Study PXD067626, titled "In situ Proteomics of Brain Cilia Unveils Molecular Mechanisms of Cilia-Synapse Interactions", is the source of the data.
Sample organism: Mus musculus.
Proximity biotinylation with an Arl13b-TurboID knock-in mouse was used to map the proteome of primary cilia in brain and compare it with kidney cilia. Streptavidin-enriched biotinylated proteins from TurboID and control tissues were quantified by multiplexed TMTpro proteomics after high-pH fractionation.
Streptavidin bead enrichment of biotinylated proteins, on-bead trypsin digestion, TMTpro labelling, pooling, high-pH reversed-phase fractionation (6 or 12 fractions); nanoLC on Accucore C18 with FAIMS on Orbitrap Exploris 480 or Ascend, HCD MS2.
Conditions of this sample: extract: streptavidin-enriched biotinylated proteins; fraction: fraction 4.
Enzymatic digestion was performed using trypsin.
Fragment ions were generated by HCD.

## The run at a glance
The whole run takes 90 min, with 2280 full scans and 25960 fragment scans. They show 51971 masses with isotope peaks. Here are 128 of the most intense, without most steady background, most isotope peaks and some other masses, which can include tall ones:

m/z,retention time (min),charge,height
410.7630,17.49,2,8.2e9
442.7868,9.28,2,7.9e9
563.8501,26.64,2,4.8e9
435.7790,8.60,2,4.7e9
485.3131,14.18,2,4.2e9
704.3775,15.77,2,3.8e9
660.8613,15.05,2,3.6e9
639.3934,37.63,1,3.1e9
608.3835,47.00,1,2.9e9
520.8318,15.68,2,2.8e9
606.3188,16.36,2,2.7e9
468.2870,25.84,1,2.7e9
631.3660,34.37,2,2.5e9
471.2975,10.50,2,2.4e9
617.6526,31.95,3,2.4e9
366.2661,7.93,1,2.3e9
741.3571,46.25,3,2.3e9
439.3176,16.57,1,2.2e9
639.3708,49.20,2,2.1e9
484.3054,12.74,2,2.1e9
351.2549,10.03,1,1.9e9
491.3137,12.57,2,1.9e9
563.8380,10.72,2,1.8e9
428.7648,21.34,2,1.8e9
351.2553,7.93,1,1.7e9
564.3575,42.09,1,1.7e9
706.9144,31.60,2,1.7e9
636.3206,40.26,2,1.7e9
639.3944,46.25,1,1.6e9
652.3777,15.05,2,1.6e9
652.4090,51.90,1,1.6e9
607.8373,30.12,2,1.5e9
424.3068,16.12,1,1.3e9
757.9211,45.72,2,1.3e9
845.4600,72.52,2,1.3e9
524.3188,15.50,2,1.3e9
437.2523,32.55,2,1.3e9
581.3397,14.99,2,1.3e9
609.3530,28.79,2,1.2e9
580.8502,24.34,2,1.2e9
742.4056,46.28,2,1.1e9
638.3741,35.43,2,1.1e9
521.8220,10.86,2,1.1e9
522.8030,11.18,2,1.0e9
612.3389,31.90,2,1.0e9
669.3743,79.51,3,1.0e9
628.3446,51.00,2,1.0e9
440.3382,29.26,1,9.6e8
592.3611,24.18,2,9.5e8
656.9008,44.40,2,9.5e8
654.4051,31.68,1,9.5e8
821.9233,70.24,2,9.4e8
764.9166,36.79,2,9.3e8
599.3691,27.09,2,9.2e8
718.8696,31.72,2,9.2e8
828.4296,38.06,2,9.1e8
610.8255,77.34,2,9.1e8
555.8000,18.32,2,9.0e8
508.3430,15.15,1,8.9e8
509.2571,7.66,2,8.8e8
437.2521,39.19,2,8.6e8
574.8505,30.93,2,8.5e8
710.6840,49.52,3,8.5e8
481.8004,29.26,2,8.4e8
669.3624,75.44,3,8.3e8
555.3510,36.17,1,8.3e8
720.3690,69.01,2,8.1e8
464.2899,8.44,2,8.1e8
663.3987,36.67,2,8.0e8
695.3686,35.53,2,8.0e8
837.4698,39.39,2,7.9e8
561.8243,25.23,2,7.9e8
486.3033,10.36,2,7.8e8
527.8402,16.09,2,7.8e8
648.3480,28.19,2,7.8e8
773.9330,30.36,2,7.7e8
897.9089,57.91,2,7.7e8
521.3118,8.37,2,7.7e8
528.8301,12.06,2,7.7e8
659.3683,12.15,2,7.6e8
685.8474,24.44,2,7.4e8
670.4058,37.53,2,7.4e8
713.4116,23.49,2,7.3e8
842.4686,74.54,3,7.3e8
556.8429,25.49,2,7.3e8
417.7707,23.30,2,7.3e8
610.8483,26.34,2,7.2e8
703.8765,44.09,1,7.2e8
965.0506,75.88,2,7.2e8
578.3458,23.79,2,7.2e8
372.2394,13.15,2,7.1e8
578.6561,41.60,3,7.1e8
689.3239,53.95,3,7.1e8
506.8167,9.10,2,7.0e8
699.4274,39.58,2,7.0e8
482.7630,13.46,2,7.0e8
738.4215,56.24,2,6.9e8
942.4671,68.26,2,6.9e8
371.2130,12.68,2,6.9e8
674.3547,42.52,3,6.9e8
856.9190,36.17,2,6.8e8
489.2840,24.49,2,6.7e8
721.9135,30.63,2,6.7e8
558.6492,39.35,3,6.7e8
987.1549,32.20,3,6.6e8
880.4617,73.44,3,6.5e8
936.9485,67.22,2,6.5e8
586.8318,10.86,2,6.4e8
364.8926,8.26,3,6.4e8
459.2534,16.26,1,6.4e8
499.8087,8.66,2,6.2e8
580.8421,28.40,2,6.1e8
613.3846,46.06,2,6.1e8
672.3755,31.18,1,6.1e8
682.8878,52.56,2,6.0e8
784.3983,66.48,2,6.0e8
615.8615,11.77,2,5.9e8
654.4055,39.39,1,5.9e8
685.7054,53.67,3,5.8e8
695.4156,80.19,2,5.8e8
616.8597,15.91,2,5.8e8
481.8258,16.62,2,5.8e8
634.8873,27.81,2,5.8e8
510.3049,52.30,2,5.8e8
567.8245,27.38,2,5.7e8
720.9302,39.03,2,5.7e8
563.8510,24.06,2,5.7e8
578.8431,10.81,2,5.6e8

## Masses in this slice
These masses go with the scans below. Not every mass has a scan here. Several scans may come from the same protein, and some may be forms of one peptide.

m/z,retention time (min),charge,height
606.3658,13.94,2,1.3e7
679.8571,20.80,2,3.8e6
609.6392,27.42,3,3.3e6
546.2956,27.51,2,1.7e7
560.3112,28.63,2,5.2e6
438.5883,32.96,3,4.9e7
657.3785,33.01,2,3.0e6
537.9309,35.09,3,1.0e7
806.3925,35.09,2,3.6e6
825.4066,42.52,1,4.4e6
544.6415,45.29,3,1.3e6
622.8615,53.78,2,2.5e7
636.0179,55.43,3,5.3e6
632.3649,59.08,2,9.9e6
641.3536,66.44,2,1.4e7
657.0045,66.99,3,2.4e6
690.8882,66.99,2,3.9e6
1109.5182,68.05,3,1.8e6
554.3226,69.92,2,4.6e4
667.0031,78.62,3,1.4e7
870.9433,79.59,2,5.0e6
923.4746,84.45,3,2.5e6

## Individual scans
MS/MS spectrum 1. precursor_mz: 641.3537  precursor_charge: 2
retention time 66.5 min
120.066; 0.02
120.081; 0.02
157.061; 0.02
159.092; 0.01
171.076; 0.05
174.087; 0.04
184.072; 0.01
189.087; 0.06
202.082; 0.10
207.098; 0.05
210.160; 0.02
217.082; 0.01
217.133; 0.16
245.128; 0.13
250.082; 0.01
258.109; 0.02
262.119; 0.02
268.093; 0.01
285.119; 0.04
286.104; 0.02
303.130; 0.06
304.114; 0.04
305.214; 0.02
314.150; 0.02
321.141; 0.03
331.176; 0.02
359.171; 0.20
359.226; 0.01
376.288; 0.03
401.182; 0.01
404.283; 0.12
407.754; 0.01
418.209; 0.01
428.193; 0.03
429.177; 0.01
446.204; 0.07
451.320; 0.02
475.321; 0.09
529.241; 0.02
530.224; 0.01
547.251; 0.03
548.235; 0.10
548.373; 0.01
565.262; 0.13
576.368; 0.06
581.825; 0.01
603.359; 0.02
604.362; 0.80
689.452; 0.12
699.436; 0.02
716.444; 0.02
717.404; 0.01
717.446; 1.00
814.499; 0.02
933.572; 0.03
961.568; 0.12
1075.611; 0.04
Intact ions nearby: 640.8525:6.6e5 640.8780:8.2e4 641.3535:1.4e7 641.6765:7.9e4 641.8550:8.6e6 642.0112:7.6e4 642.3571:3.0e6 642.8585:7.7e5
Peak annotations:
* 120.066 = y1 +T
* 207.098 = y2 +S
* 321.141 = y3 +N
* 565.262 = y5 +PF
* 404.283 = b1 +(tmtpro)-V
* 475.321 = b2 +A
* 604.362 = b3 +E
* 717.446 = b4 +I
* 814.499 = b5 +P
* 961.568 = b6 +F
* 1075.611 = b7 +N
* 189.087 = y2-H2O
* 303.130 = y3-H2O
* 304.114 = y3-NH3
* 547.251 = y5-H2O
* 548.235 = y5-NH3
* 699.436 = b4-H2O
* 376.288 = a1
* 576.368 = a3
* 689.452 = a4
* 933.572 = a6
* 174.087 = NS-CO internal
* 184.072 = NS-H2O internal
* 202.082 = NS internal
* 217.133 = PF-CO internal
* 245.128 = PF internal
* 262.119 = FN internal
* 359.171 = PFN internal
* 446.204 = PFNS internal
* 120.081 = imm F
* 305.214 = tag ion
Proposed sequence: (tmtpro)-VAEIPFNST
Assignment confidence: firm
Also possible: none
From: Sodium/potassium-transporting ATPase subunit alpha-3 (Atp1a3, Q6PIC6) (or a close relative)

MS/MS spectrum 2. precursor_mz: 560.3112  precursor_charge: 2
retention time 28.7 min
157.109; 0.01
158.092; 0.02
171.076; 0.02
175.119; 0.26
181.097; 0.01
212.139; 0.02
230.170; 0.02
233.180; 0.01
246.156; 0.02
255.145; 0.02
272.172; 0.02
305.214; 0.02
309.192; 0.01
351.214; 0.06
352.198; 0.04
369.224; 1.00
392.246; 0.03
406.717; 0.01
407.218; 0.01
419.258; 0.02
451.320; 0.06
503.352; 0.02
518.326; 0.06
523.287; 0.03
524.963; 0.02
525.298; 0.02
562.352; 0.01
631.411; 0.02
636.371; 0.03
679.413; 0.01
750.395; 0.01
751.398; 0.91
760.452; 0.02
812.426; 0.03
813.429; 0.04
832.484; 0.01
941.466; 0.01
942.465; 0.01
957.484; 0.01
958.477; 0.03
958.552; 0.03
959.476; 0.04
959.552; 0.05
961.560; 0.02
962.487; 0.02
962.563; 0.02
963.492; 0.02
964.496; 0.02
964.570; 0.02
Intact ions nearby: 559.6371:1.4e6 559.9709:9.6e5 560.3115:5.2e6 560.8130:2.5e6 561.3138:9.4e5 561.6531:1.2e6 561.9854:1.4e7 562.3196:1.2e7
Peak annotations:
* 175.119 = y1 +R
* 272.172 = y2 +P
* 369.224 = y3 +P
* 392.246 = b1 +(tmtpro)-S
* 523.287 = b2 +M
* 636.371 = b3 +I
* 751.398 = b4 +D
* 157.109 = y1-H2O
* 158.092 = y1-NH3
* 255.145 = y2-NH3
* 351.214 = y3-H2O
* 352.198 = y3-NH3
* 305.214 = tag ion
Proposed sequence: (tmtpro)-SMIDPPR
Assignment confidence: firm
Also possible: none
From: Sodium/potassium-transporting ATPase subunit alpha-3 (Atp1a3, Q6PIC6) (or a close relative)

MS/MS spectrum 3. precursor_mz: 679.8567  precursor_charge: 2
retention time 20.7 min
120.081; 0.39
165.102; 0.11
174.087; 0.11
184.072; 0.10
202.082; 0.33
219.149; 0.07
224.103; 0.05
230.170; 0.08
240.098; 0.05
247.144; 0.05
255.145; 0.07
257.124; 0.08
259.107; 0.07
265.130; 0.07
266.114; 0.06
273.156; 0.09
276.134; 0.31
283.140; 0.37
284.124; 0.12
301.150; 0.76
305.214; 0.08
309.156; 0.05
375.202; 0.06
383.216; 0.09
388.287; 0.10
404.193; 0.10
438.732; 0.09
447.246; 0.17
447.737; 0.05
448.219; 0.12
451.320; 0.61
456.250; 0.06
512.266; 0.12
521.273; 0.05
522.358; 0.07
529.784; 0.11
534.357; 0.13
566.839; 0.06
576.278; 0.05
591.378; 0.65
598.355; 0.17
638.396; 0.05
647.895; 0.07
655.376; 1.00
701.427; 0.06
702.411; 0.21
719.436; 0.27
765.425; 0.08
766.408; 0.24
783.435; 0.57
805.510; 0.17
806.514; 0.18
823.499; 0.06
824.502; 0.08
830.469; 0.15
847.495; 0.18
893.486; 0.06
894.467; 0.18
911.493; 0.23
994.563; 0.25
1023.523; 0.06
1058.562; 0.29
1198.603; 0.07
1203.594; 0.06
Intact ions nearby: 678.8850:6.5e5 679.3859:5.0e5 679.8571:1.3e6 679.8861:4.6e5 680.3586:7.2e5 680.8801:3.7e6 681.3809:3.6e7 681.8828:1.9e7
Peak annotations:
* 451.320 = y1 +K(tmtpro)
* 598.355 = y2 +M(ox)
* 655.376 = y3 +G
* 783.435 = y4 +Q
* 911.493 = y5 +Q
* 456.250 = y5^2
* 1058.562 = y6 +F
* 529.784 = y6^2
* 202.082 = b2 +NS
* 301.150 = b3 +V
* 448.219 = b4 +F
* 576.278 = b5 +Q
* 534.357 = y2-CH4SO
* 591.378 = y3-CH4SO
* 719.436 = y4-CH4SO
* 765.425 = y4-H2O
* 766.408 = y4-NH3
* 847.495 = y5-CH4SO
* 894.467 = y5-NH3
* 447.737 = y5-NH3^2
* 994.563 = y6-CH4SO
* 521.273 = y6-NH3^2
* 184.072 = b2-H2O
* 283.140 = b3-H2O
* 284.124 = b3-NH3
* 174.087 = a2
* 273.156 = a3
* 219.149 = VF-CO internal
* 247.144 = VF internal
* 257.124 = QQ internal
* 276.134 = FQ internal
* 375.202 = VFQ internal
* 404.193 = FQQ internal
* 120.081 = imm F
* 305.214 = tag ion
Proposed sequence: NSVFQQGM(ox)K(tmtpro)
Assignment confidence: firm
Also possible: none
From: Sodium/potassium-transporting ATPase subunit alpha-3 (Atp1a3, Q6PIC6) (or a close relative)

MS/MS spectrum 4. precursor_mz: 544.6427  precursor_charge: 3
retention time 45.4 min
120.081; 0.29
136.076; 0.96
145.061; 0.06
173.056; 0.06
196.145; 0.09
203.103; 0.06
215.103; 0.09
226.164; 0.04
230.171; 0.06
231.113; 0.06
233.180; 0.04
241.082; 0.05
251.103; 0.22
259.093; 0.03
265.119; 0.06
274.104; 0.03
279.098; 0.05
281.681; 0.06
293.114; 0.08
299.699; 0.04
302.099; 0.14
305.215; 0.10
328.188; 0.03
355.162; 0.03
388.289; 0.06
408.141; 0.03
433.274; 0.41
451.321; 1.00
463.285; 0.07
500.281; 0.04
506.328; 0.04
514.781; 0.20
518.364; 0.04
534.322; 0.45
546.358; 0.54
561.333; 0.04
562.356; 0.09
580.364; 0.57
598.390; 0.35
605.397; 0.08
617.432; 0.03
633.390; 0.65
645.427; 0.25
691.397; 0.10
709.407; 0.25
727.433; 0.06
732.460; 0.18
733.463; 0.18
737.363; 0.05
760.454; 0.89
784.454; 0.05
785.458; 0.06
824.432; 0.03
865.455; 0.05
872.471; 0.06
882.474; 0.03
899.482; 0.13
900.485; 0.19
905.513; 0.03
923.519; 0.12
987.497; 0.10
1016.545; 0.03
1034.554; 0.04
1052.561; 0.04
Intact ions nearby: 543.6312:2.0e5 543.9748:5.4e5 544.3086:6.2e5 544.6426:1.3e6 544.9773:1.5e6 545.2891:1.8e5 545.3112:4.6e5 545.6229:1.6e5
Peak annotations:
* 451.321 = y1 +K(tmtpro)
* 226.164 = y1^2
* 580.364 = y2 +E
* 709.407 = y3 +E
* 872.471 = y4 +Y
* 987.497 = y5 +D
* 433.274 = b1 +(tmtpro)-Q
* 546.358 = b2 +L
* 645.427 = b3 +V
* 760.454 = b4 +D
* 923.519 = b5 +Y
* 1052.561 = b6 +E
* 562.356 = y2-H2O
* 281.681 = y2-H2O^2
* 691.397 = y3-H2O
* 905.513 = b5-H2O
* 1034.554 = b6-H2O
* 518.364 = a2
* 617.432 = a3
* 732.460 = a4
* 215.103 = VD internal
* 241.082 = EE-H2O internal
* 251.103 = DY-CO internal
* 259.093 = EE internal
* 265.119 = YE-CO internal
* 279.098 = DY internal
* 293.114 = YE internal
* 328.188 = LVD internal
* 408.141 = DYE internal
* 136.076 = imm Y
* 305.215 = tag ion
Proposed sequence: (tmtpro)-QLVDYEEK(tmtpro)
Assignment confidence: firm
Also possible: none
From: Vacuolar protein sorting-associated protein 53 homolog (Vps53, Q8CCB4)

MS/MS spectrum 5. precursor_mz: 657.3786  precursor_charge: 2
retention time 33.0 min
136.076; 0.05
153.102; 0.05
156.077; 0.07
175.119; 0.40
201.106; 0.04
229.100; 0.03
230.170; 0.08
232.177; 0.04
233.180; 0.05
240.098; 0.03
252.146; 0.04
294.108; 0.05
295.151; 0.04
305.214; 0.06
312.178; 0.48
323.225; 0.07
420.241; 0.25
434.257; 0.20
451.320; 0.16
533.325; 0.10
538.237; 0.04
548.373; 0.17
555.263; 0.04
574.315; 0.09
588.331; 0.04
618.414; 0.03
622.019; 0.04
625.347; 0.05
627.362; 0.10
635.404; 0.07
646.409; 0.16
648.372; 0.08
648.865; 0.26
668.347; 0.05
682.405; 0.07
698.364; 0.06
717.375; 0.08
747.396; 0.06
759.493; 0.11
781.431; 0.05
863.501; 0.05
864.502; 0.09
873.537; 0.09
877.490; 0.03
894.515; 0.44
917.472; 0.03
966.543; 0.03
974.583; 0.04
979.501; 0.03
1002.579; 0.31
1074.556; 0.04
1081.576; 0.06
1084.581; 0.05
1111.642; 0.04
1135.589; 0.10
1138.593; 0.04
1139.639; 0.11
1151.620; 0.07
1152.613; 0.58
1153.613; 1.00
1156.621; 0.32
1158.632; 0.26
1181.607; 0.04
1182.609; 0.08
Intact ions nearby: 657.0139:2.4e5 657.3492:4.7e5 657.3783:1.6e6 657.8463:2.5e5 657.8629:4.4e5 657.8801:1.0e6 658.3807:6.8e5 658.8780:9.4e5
Peak annotations:
* 175.119 = y1 +R
* 312.178 = y2 +H
* 555.263 = y4 +NE
* 668.347 = y5 +I
* 781.431 = y6 +L
* 894.515 = y7 +L
* 420.241 = b1 +(tmtpro)-D
* 533.325 = b2 +L
* 646.409 = b3 +L
* 759.493 = b4 +I
* 873.537 = b5 +N
* 1002.579 = b6 +E
* 1139.639 = b7 +H
* 295.151 = y2-NH3
* 538.237 = y4-NH3
* 877.490 = y7-NH3
* 618.414 = a3
* 974.583 = a6
* 1111.642 = a7
* 648.372 = p-H2O^2
* 648.865 = p-NH3^2
* 305.214 = tag ion
Proposed sequence: (tmtpro)-DLLINEHR
Assignment confidence: firm
Also possible: none
From: 5'-nucleotidase domain-containing protein 3 (Nt5dc3, Q3UHB1)

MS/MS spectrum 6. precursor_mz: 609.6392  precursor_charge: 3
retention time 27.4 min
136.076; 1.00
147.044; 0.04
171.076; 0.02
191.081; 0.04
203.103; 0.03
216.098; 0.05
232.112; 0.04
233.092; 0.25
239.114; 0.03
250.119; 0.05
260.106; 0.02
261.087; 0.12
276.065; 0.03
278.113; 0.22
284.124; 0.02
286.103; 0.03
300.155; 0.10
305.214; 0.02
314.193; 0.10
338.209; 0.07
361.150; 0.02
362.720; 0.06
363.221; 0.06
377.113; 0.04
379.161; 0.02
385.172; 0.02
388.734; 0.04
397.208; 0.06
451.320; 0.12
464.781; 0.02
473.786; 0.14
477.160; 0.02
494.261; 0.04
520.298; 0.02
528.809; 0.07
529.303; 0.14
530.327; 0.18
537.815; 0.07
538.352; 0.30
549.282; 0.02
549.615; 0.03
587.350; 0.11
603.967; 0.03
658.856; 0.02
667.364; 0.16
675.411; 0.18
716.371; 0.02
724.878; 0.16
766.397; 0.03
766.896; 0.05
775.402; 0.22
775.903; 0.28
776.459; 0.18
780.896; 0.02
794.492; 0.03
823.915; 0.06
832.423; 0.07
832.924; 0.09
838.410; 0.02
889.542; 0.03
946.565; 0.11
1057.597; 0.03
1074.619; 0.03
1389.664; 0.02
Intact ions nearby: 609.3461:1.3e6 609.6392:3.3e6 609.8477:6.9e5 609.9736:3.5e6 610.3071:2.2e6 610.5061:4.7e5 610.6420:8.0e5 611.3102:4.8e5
Peak annotations:
* 451.320 = y1 +K(tmtpro)
* 538.352 = y2 +S
* 675.411 = y3 +H
* 338.209 = y3^2
* 776.459 = y4 +T
* 388.734 = y4^2
* 889.542 = y5 +L
* 946.565 = y6 +G
* 473.786 = y6^2
* 1074.619 = y7 +Q
* 537.815 = y7^2
* 587.350 = y8^2 +V
* 667.364 = y9^2 +C(cam)
* 724.878 = y10^2 +D
* 775.402 = y11^2 +T
* 832.423 = y12^2 +N
* 278.113 = b2 +YN
* 379.161 = b3 +T
* 464.781 = y6-H2O^2
* 1057.597 = y7-NH3
* 528.809 = y7-H2O^2
* 529.303 = y7-NH3^2
* 658.856 = y9-NH3^2
* 716.371 = y10-NH3^2
* 766.397 = y11-H2O^2
* 823.915 = y12-NH3^2
* 260.106 = b2-H2O
* 261.087 = b2-NH3
* 361.150 = b3-H2O
* 477.160 = b4-NH3
* 250.119 = a2
* 603.967 = p-NH3^3
* 216.098 = NT internal
* 239.114 = TH internal
* 276.065 = DC(cam) internal
* 377.113 = TDC(cam) internal
* 136.076 = imm Y
* 305.214 = tag ion
* 766.896 = y11-H2O^2+i
* 775.903 = y11^2+i
* 832.924 = y12^2+i
Proposed sequence: YNTDC(cam)VQGLTHSK(tmtpro)
Assignment confidence: firm
Also possible: none
From: Sodium/potassium-transporting ATPase subunit alpha-3 (Atp1a3, Q6PIC6)

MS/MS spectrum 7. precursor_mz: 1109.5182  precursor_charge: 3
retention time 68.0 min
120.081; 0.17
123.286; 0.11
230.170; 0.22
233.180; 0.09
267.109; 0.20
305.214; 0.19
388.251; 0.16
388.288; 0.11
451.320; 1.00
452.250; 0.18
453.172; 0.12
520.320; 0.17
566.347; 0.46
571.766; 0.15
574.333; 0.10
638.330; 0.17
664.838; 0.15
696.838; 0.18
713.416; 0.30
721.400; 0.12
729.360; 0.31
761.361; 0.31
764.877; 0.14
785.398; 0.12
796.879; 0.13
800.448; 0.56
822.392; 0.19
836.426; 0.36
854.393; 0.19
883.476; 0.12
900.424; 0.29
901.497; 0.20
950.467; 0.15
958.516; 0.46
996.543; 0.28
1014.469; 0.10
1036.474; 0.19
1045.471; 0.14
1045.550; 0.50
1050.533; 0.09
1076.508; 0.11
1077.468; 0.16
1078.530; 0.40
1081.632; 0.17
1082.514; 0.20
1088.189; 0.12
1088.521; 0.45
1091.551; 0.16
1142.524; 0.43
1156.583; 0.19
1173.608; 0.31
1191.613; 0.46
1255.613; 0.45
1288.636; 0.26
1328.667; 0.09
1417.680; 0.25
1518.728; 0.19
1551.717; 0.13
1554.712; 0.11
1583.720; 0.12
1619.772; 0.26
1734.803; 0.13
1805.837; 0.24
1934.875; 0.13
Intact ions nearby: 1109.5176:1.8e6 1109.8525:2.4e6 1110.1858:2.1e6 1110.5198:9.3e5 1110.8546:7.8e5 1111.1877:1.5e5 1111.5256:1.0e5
Peak annotations:
* 451.320 = y1 +K(tmtpro)
* 566.347 = y2 +D
* 713.416 = y3 +F
* 800.448 = y4 +S
* 901.497 = y5 +T
* 958.516 = y6 +G
* 1045.550 = y7 +S
* 1173.608 = y8 +Q
* 1288.636 = y9 +D
* 1417.680 = y10 +E
* 1518.728 = y11 +T
* 1619.772 = y12 +T
* 1734.803 = y13 +D
* 1805.837 = y14 +A
* 1934.875 = y15 +E
* 1036.474 = y16^2 +H
* 452.250 = b1 +(tmtpro)-M(ox)
* 638.330 = b2 +W
* 785.398 = b3 +F
* 900.424 = b4 +D
* 1014.469 = b5 +N
* 1142.524 = b6 +Q
* 1255.613 = b7 +I
* 696.838 = b8^2 +H
* 761.361 = b9^2 +E
* 796.879 = b10^2 +A
* 854.393 = b11^2 +D
* 1077.468 = b15^2
* 1156.583 = y8-NH3
* 574.333 = b2-CH4SO
* 721.400 = b3-CH4SO
* 836.426 = b4-CH4SO
* 950.467 = b5-CH4SO
* 1078.530 = b6-CH4SO
* 1191.613 = b7-CH4SO
* 1328.667 = b8-CH4SO
* 1088.189 = p-CH4SO^3
* 267.109 = HE internal
* 453.172 = HEAD internal
* 120.081 = imm F
* 305.214 = tag ion
* 1088.521 = p-CH4SO^3+i
Proposed sequence: (tmtpro)-M(ox)WFDNQIHEADTTEDQSGTSFDK(tmtpro)
Assignment confidence: firm
Also possible: none
From: Sodium/potassium-transporting ATPase subunit alpha-3 (Atp1a3, Q6PIC6)

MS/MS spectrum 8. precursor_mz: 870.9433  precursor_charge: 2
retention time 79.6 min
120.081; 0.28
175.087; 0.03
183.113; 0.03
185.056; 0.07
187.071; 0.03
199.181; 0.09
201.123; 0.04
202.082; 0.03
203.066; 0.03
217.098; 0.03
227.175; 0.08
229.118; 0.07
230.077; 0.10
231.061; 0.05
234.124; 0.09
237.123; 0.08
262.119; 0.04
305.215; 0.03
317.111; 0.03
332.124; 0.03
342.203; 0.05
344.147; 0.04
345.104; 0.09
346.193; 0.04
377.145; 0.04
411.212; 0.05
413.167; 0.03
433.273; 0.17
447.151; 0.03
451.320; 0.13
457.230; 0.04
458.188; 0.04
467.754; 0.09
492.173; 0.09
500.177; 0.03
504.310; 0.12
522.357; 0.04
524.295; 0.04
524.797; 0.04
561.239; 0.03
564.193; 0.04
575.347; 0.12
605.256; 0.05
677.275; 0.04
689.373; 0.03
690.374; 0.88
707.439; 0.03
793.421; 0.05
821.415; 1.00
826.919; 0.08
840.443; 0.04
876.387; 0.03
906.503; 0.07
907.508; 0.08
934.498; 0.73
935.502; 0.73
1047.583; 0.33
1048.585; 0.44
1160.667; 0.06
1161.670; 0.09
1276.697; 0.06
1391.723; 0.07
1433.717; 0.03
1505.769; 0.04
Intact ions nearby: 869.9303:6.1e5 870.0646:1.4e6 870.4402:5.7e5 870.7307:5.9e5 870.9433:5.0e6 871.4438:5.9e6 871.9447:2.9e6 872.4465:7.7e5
Peak annotations:
* 237.123 = y2 +FA
* 433.273 = b1 +(tmtpro)-Q
* 504.310 = b2 +A
* 575.347 = b3 +A
* 690.374 = b4 +D
* 821.415 = b5 +M
* 934.498 = b6 +I
* 1047.583 = b7 +L
* 1160.667 = b8 +L
* 564.193 = y5-NH3
* 677.275 = y6-NH3
* 793.421 = a5
* 906.503 = a6
* 187.071 = AD internal
* 199.181 = IL-CO internal
* 201.123 = LD-CO internal
* 202.082 = DN-CO internal
* 203.066 = DD-CO internal
* 227.175 = IL internal
* 229.118 = LD internal
* 230.077 = DN internal
* 231.061 = DD internal
* 234.124 = NF-CO internal
* 262.119 = NF internal
* 342.203 = LLD internal
* 344.147 = LDD internal
* 345.104 = DDN internal
* 377.145 = DNF internal
* 457.230 = LLDD internal
* 458.188 = LDDN internal
* 492.173 = DDNF internal
* 120.081 = imm F
* 305.215 = tag ion
* 907.508 = a6+i
* 935.502 = b6+i
Proposed sequence: (tmtpro)-QAADMILLDDNFA
Assignment confidence: firm
Also possible: none
From: Sodium/potassium-transporting ATPase subunit alpha-3 (Atp1a3, Q6PIC6) (or a close relative)

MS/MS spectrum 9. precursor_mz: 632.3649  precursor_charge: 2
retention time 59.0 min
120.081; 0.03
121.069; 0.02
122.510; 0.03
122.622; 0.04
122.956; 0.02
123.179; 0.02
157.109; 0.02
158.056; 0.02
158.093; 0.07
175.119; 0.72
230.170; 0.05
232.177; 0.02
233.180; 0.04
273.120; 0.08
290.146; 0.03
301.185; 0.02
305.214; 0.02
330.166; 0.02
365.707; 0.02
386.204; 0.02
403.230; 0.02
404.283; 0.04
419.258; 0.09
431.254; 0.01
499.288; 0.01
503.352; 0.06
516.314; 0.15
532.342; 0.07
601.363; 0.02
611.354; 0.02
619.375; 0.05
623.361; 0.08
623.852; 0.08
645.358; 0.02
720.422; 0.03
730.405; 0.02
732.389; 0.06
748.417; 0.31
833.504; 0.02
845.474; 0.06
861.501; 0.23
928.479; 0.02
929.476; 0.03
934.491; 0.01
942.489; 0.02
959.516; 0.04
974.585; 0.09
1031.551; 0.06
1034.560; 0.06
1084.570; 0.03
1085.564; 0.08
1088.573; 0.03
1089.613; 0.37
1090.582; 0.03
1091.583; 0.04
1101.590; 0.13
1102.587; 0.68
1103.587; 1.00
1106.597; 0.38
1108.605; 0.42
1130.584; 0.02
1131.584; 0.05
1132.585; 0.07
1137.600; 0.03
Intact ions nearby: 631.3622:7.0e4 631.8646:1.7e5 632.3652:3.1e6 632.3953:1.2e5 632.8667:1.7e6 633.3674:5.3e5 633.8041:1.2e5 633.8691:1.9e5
Peak annotations:
* 175.119 = y1 +R
* 290.146 = y2 +D
* 403.230 = y3 +I
* 516.314 = y4 +L
* 645.358 = y5 +E
* 732.389 = y6 +S
* 845.474 = y7 +L
* 419.258 = b1 +(tmtpro)-N
* 532.342 = b2 +L
* 619.375 = b3 +S
* 748.417 = b4 +E
* 861.501 = b5 +L
* 974.585 = b6 +I
* 1089.613 = b7 +D
* 157.109 = y1-H2O
* 158.093 = y1-NH3
* 273.120 = y2-NH3
* 386.204 = y3-NH3
* 499.288 = y4-NH3
* 601.363 = b3-H2O
* 730.405 = b4-H2O
* 720.422 = a4
* 833.504 = a5
* 623.361 = p-H2O^2
* 623.852 = p-NH3^2
* 330.166 = LSE internal
* 305.214 = tag ion
Proposed sequence: (tmtpro)-NLSELIDR
Assignment confidence: firm
Also possible: none
From: Vacuolar protein sorting-associated protein 53 homolog (Vps53, Q8CCB4)

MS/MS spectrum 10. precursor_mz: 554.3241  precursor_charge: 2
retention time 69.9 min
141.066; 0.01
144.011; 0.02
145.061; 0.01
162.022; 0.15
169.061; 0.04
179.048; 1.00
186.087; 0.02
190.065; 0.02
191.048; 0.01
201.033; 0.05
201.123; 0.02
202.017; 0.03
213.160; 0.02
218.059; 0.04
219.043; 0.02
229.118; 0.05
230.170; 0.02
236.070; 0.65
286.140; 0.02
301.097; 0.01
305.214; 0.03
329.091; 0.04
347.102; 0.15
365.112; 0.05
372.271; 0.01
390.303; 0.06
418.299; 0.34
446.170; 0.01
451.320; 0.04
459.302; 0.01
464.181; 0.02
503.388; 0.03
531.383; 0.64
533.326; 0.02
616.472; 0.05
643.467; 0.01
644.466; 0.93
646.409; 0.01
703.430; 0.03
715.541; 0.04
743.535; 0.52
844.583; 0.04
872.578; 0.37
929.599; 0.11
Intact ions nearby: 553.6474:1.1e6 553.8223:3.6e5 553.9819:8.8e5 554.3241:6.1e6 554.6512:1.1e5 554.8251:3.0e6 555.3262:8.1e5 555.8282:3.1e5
Peak annotations:
* 179.048 = y1 +C(cam)
* 236.070 = y2 +G
* 365.112 = y3 +E
* 464.181 = y4 +V
* 418.299 = b1 +(tmtpro)-L
* 531.383 = b2 +I
* 644.466 = b3 +I
* 743.535 = b4 +V
* 872.578 = b5 +E
* 929.599 = b6 +G
* 218.059 = y2-H2O
* 347.102 = y3-H2O
* 446.170 = y4-H2O
* 390.303 = a1
* 503.388 = a2
* 616.472 = a3
* 715.541 = a4
* 844.583 = a5
* 201.123 = VE-CO internal
* 213.160 = IV internal
* 229.118 = VE internal
* 286.140 = VEG internal
* 305.214 = tag ion
Proposed sequence: (tmtpro)-LIIVEGC(cam)
Assignment confidence: firm
Also possible: none
From: Sodium/potassium-transporting ATPase subunit alpha-3 (Atp1a3, Q6PIC6) (or a close relative)

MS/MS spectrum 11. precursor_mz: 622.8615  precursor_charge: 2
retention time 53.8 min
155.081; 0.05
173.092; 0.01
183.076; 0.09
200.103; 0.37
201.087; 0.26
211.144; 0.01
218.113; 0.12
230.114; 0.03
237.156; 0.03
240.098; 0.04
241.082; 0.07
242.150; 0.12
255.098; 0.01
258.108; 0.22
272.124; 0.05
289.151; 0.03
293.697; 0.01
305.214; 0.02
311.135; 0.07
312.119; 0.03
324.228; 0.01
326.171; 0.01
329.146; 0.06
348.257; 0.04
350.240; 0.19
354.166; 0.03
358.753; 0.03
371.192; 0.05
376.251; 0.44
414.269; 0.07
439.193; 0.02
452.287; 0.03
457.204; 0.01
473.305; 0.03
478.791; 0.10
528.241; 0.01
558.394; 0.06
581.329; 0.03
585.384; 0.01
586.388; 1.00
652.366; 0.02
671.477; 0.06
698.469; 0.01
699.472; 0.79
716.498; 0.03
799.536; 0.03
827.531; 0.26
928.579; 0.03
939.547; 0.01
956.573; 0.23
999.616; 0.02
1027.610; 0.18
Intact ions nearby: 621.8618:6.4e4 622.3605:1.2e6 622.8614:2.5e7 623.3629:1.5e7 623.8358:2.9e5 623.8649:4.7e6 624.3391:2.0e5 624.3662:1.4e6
Peak annotations:
* 218.113 = y2 +QA
* 289.151 = y3 +A
* 376.251 = b1 +(tmtpro)-A
* 473.305 = b2 +P
* 586.388 = b3 +L
* 699.472 = b4 +L
* 827.531 = b5 +Q
* 956.573 = b6 +E
* 1027.610 = b7 +A
* 200.103 = y2-H2O
* 201.087 = y2-NH3
* 272.124 = y3-NH3
* 528.241 = y5-H2O
* 939.547 = b6-NH3
* 348.257 = a1
* 558.394 = a3
* 671.477 = a4
* 799.536 = a5
* 928.579 = a6
* 999.616 = a7
* 211.144 = PL internal
* 230.114 = QE-CO internal
* 240.098 = QE-H2O internal
* 242.150 = LQ internal
* 258.108 = QE internal
* 311.135 = QEA-H2O internal
* 324.228 = PLL internal
* 329.146 = QEA internal
* 371.192 = LQE internal
* 452.287 = PLLQ internal
* 457.204 = QEAQ internal
* 581.329 = PLLQE internal
* 652.366 = PLLQEA internal
* 305.214 = tag ion
Proposed sequence: (tmtpro)-APLLQEAQA
Assignment confidence: firm
Also possible: none
From: 5'-nucleotidase domain-containing protein 3 (Nt5dc3, Q3UHB1)

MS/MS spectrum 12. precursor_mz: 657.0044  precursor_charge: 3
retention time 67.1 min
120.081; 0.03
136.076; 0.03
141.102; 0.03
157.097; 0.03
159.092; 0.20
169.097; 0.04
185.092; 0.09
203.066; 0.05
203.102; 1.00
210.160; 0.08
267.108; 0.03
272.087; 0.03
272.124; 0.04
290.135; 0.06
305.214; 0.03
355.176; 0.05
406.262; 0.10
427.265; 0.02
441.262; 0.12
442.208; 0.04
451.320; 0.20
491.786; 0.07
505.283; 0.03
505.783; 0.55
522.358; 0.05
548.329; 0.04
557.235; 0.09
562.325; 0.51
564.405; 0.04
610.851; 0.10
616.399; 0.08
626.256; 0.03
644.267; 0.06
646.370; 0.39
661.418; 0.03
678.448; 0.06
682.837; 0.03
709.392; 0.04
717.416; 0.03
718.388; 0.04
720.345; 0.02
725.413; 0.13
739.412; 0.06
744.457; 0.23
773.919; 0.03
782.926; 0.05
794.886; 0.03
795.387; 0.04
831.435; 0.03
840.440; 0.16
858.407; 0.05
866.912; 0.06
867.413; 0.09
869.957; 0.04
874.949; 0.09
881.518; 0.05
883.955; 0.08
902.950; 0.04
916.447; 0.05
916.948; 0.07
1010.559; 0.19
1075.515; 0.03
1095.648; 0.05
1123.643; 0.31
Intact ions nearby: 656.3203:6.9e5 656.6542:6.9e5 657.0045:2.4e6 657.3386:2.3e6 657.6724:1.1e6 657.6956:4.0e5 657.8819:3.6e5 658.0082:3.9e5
Peak annotations:
* 203.102 = y2 +PS
* 290.135 = y3 +S
* 406.262 = b1 +(tmtpro)-T
* 616.399 = b3 +PL
* 744.457 = b4 +Q
* 881.518 = b5 +H
* 441.262 = b5^2
* 1010.559 = b6 +E
* 505.783 = b6^2
* 1123.643 = b7 +L
* 562.325 = b7^2
* 610.851 = b8^2 +P
* 646.370 = b9^2 +A
* 739.412 = b10^2 +W
* 782.926 = b11^2 +S
* 840.440 = b12^2 +D
* 883.955 = b13^2 +S
* 185.092 = y2-H2O
* 272.124 = y3-H2O
* 773.919 = b11-H2O^2
* 831.435 = b12-H2O^2
* 874.949 = b13-H2O^2
* 1095.648 = a7
* 141.102 = PA-CO internal
* 169.097 = PA internal
* 203.066 = SD internal
* 267.108 = HE internal
* 355.176 = PAW internal
* 442.208 = PAWS internal
* 557.235 = PAWSD internal
* 644.267 = PAWSDS internal
* 718.388 = PLQHEL internal
* 159.092 = imm W
* 305.214 = tag ion
Proposed sequence: (tmtpro)-TPLQHELPAWSDSPS
Assignment confidence: firm
Also possible: none
From: 5'-nucleotidase domain-containing protein 3 (Nt5dc3, Q3UHB1)

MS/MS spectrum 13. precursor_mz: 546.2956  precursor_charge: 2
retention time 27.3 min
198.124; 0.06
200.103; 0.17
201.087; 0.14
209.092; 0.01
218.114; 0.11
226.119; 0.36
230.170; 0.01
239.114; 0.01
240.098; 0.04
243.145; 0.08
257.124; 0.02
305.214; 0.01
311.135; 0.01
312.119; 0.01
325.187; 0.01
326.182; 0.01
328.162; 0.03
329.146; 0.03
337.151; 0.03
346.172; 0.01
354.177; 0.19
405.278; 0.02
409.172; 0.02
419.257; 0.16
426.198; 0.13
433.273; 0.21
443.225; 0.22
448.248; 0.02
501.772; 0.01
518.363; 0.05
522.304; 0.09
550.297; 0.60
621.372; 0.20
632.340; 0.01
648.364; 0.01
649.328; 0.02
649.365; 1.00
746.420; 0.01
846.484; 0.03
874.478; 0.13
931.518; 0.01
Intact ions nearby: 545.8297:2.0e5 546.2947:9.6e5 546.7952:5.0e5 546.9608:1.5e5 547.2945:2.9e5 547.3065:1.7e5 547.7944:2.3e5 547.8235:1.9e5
Peak annotations:
* 218.114 = y2 +QA
* 346.172 = y3 +Q
* 443.225 = y4 +P
* 419.257 = b1 +(tmtpro)-N
* 550.297 = b2 +M
* 649.365 = b3 +V
* 746.420 = b4 +P
* 874.478 = b5 +Q
* 200.103 = y2-H2O
* 201.087 = y2-NH3
* 328.162 = y3-H2O
* 329.146 = y3-NH3
* 426.198 = y4-NH3
* 632.340 = b3-NH3
* 522.304 = a2
* 621.372 = a3
* 846.484 = a5
* 198.124 = PQ-CO internal
* 226.119 = PQ internal
* 257.124 = QQ internal
* 325.187 = VPQ internal
* 354.177 = PQQ internal
* 305.214 = tag ion
Proposed sequence: (tmtpro)-NMVPQQA
Assignment confidence: firm
Also possible: none
From: Sodium/potassium-transporting ATPase subunit alpha-3 (Atp1a3, Q6PIC6) (or a close relative)

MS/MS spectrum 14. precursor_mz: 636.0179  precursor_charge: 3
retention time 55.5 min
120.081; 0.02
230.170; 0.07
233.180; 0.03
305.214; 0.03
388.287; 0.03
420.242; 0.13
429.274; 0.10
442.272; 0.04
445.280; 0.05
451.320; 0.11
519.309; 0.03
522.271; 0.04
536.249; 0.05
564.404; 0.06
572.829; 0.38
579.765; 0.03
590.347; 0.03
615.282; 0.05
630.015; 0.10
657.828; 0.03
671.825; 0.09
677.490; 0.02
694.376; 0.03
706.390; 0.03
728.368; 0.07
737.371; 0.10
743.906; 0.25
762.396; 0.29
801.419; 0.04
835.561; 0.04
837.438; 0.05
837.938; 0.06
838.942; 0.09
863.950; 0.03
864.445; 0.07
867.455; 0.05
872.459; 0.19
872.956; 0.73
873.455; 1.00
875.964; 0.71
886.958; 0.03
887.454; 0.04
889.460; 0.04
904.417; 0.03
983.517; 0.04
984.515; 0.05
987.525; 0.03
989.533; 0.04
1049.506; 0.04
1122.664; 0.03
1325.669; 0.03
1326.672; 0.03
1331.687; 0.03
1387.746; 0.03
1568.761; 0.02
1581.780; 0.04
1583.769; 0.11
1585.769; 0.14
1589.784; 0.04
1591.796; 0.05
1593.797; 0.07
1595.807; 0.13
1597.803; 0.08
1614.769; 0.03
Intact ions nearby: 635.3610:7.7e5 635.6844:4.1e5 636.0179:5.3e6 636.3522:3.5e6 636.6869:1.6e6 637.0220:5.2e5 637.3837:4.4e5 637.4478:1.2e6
Peak annotations:
* 451.320 = y1 +K(tmtpro)
* 564.404 = y2 +L
* 677.490 = y3 +L
* 835.561 = y5 +SA
* 572.829 = y8^2 +ASE(na)
* 1387.746 = y11 +AGD
* 694.376 = y11^2
* 743.906 = y12^2 +V
* 420.242 = b1 +(tmtpro)-D
* 519.309 = b2 +V
* 590.347 = b3 +A
* 762.396 = b5 +GD
* 630.015 = p-H2O^3
* 305.214 = tag ion
Proposed sequence: (tmtpro)-DVAGDASESALLK(tmtpro) + a sodium ion in place of a proton (+21.982 Da) (site open)
Assignment confidence: good
Also possible: none
From: Sodium/potassium-transporting ATPase subunit alpha-3 (Atp1a3, Q6PIC6)

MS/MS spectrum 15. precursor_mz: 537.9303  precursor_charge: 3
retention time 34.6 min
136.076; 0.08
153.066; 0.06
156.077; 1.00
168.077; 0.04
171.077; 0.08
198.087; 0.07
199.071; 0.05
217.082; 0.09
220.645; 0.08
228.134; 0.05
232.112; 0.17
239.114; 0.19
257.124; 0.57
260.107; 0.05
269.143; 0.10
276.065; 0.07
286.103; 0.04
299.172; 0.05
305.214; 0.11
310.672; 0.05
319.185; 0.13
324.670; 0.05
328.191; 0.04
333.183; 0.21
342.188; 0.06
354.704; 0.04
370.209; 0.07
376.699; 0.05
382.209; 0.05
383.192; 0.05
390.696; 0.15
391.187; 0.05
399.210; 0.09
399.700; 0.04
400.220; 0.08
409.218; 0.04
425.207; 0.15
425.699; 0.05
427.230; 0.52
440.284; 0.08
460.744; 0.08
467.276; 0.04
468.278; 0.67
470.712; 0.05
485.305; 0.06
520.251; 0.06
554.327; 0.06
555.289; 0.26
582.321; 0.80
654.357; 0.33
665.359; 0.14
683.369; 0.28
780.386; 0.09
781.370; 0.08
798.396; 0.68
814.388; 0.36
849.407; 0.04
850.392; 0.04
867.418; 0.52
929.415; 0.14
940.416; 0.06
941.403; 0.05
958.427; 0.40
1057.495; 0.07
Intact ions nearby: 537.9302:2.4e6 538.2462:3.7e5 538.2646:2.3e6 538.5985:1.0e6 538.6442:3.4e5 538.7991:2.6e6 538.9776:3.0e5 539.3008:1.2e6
Peak annotations:
* 156.077 = y1 +H
* 257.124 = y2 +T
* 370.209 = y3 +L
* 427.230 = y4 +G
* 555.289 = y5 +Q
* 654.357 = y6 +V
* 814.388 = y7 +C(cam)
* 929.415 = y8 +D
* 468.278 = b1 +(tmtpro)-Y
* 582.321 = b2 +N
* 683.369 = b3 +T
* 798.396 = b4 +D
* 958.427 = b5 +C(cam)
* 1057.495 = b6 +V
* 239.114 = y2-H2O
* 409.218 = y4-H2O
* 269.143 = y5-H2O^2
* 665.359 = b3-H2O
* 780.386 = b4-H2O
* 781.370 = b4-NH3
* 940.416 = b5-H2O
* 941.403 = b5-NH3
* 440.284 = a1
* 554.327 = a2
* 199.071 = TD-H2O internal
* 217.082 = TD internal
* 228.134 = VQ internal
* 232.112 = C(cam)V-CO internal
* 260.107 = C(cam)V internal
* 276.065 = DC(cam) internal
* 299.172 = QGL internal
* 400.220 = QGLT internal
* 136.076 = imm Y
* 305.214 = tag ion
Proposed sequence: (tmtpro)-YNTDC(cam)VQGLTH
Assignment confidence: firm
Also possible: none
From: Sodium/potassium-transporting ATPase subunit alpha-3 (Atp1a3, Q6PIC6)

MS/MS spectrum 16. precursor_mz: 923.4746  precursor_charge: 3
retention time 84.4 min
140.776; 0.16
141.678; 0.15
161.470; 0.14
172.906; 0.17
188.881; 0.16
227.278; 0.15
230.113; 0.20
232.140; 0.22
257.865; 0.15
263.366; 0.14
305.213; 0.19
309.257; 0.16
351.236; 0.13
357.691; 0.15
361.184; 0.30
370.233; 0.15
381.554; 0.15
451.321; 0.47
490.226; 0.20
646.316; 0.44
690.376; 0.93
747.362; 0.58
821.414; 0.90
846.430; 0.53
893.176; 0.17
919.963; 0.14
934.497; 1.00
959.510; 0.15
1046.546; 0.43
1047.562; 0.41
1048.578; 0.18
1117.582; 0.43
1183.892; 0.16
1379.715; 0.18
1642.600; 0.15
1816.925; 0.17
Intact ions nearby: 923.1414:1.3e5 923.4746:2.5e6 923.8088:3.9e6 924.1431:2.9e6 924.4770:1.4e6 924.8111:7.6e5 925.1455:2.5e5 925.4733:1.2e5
Compared with scan 8, the neutral mass is about 1027.53 Da heavier. Shared peaks include scan 8's b4, b5 and b6.
Peak annotations:
* 232.140 = y2 +GR
* 361.184 = y3 +E
* 490.226 = y4 +E
* 646.316 = y6 +GV
* 747.362 = y7 +T
* 846.430 = y8 +V
* 959.510 = y9 +I
* 1046.546 = y10 +S
* 1117.582 = y11 +A
* 690.376 = b4
* 821.414 = b5 +M
* 934.497 = b6 +I
* 305.213 = tag ion
Proposed sequence: (tmtpro)-QAADMILLDDNFASIVTGVEEGR
Assignment confidence: firm
Also possible: none
From: Sodium/potassium-transporting ATPase subunit alpha-3 (Atp1a3, Q6PIC6) (or a close relative)

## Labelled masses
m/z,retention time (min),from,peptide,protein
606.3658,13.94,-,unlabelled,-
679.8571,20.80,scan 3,NSVFQQGM(ox)K(tmtpro),Atp1a3 (or a close relative)
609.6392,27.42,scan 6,YNTDC(cam)VQGLTHSK(tmtpro),Atp1a3
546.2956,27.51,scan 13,(tmtpro)-NMVPQQA,Atp1a3 (or a close relative)
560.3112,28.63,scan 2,(tmtpro)-SMIDPPR,Atp1a3 (or a close relative)
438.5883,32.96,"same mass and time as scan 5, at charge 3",(tmtpro)-DLLINEHR,Nt5dc3
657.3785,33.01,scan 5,(tmtpro)-DLLINEHR,Nt5dc3
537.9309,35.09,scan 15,(tmtpro)-YNTDC(cam)VQGLTH,Atp1a3
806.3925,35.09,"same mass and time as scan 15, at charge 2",(tmtpro)-YNTDC(cam)VQGLTH,Atp1a3
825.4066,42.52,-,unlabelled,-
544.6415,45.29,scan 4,(tmtpro)-QLVDYEEK(tmtpro),Vps53
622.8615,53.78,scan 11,(tmtpro)-APLLQEAQA,Nt5dc3
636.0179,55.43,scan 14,"(tmtpro)-DVAGDASESALLK(tmtpro) plus a sodium ion in place of a proton (+21.982 Da), site not determined",Atp1a3
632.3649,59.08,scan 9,(tmtpro)-NLSELIDR,Vps53
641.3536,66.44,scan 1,(tmtpro)-VAEIPFNST,Atp1a3 (or a close relative)
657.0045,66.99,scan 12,(tmtpro)-TPLQHELPAWSDSPS,Nt5dc3
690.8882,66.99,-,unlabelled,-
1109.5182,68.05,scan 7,(tmtpro)-M(ox)WFDNQIHEADTTEDQSGTSFDK(tmtpro),Atp1a3
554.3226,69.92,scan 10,(tmtpro)-LIIVEGC(cam),Atp1a3 (or a close relative)
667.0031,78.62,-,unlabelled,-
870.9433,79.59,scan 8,(tmtpro)-QAADMILLDDNFA,Atp1a3 (or a close relative)
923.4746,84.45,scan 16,(tmtpro)-QAADMILLDDNFASIVTGVEEGR,Atp1a3 (or a close relative)

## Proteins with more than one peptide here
- Scans 1, 2, 3, 6, 7, 8, 10, 13, 14, 15 and 16: 11 peptides of Sodium/potassium-transporting ATPase subunit alpha-3 (Atp1a3, Q6PIC6). These scans cover residues 45-57, 153-159, 381-403, 436-448, 467-475, 580-586, 689-695, 734-756 and 932-940 of its 1013 residues. 7 of the peptides could also come from a close relative.
- Scans 4 and 9: 2 peptides of Vacuolar protein sorting-associated protein 53 homolog (Vps53, Q8CCB4). These scans cover residues 294-301 and 439-446 of its 832 residues.
- Scans 5, 11 and 12: 3 peptides of 5'-nucleotidase domain-containing protein 3 (Nt5dc3, Q3UHB1). These scans cover residues 122-129, 519-533 and 537-545 of its 546 residues.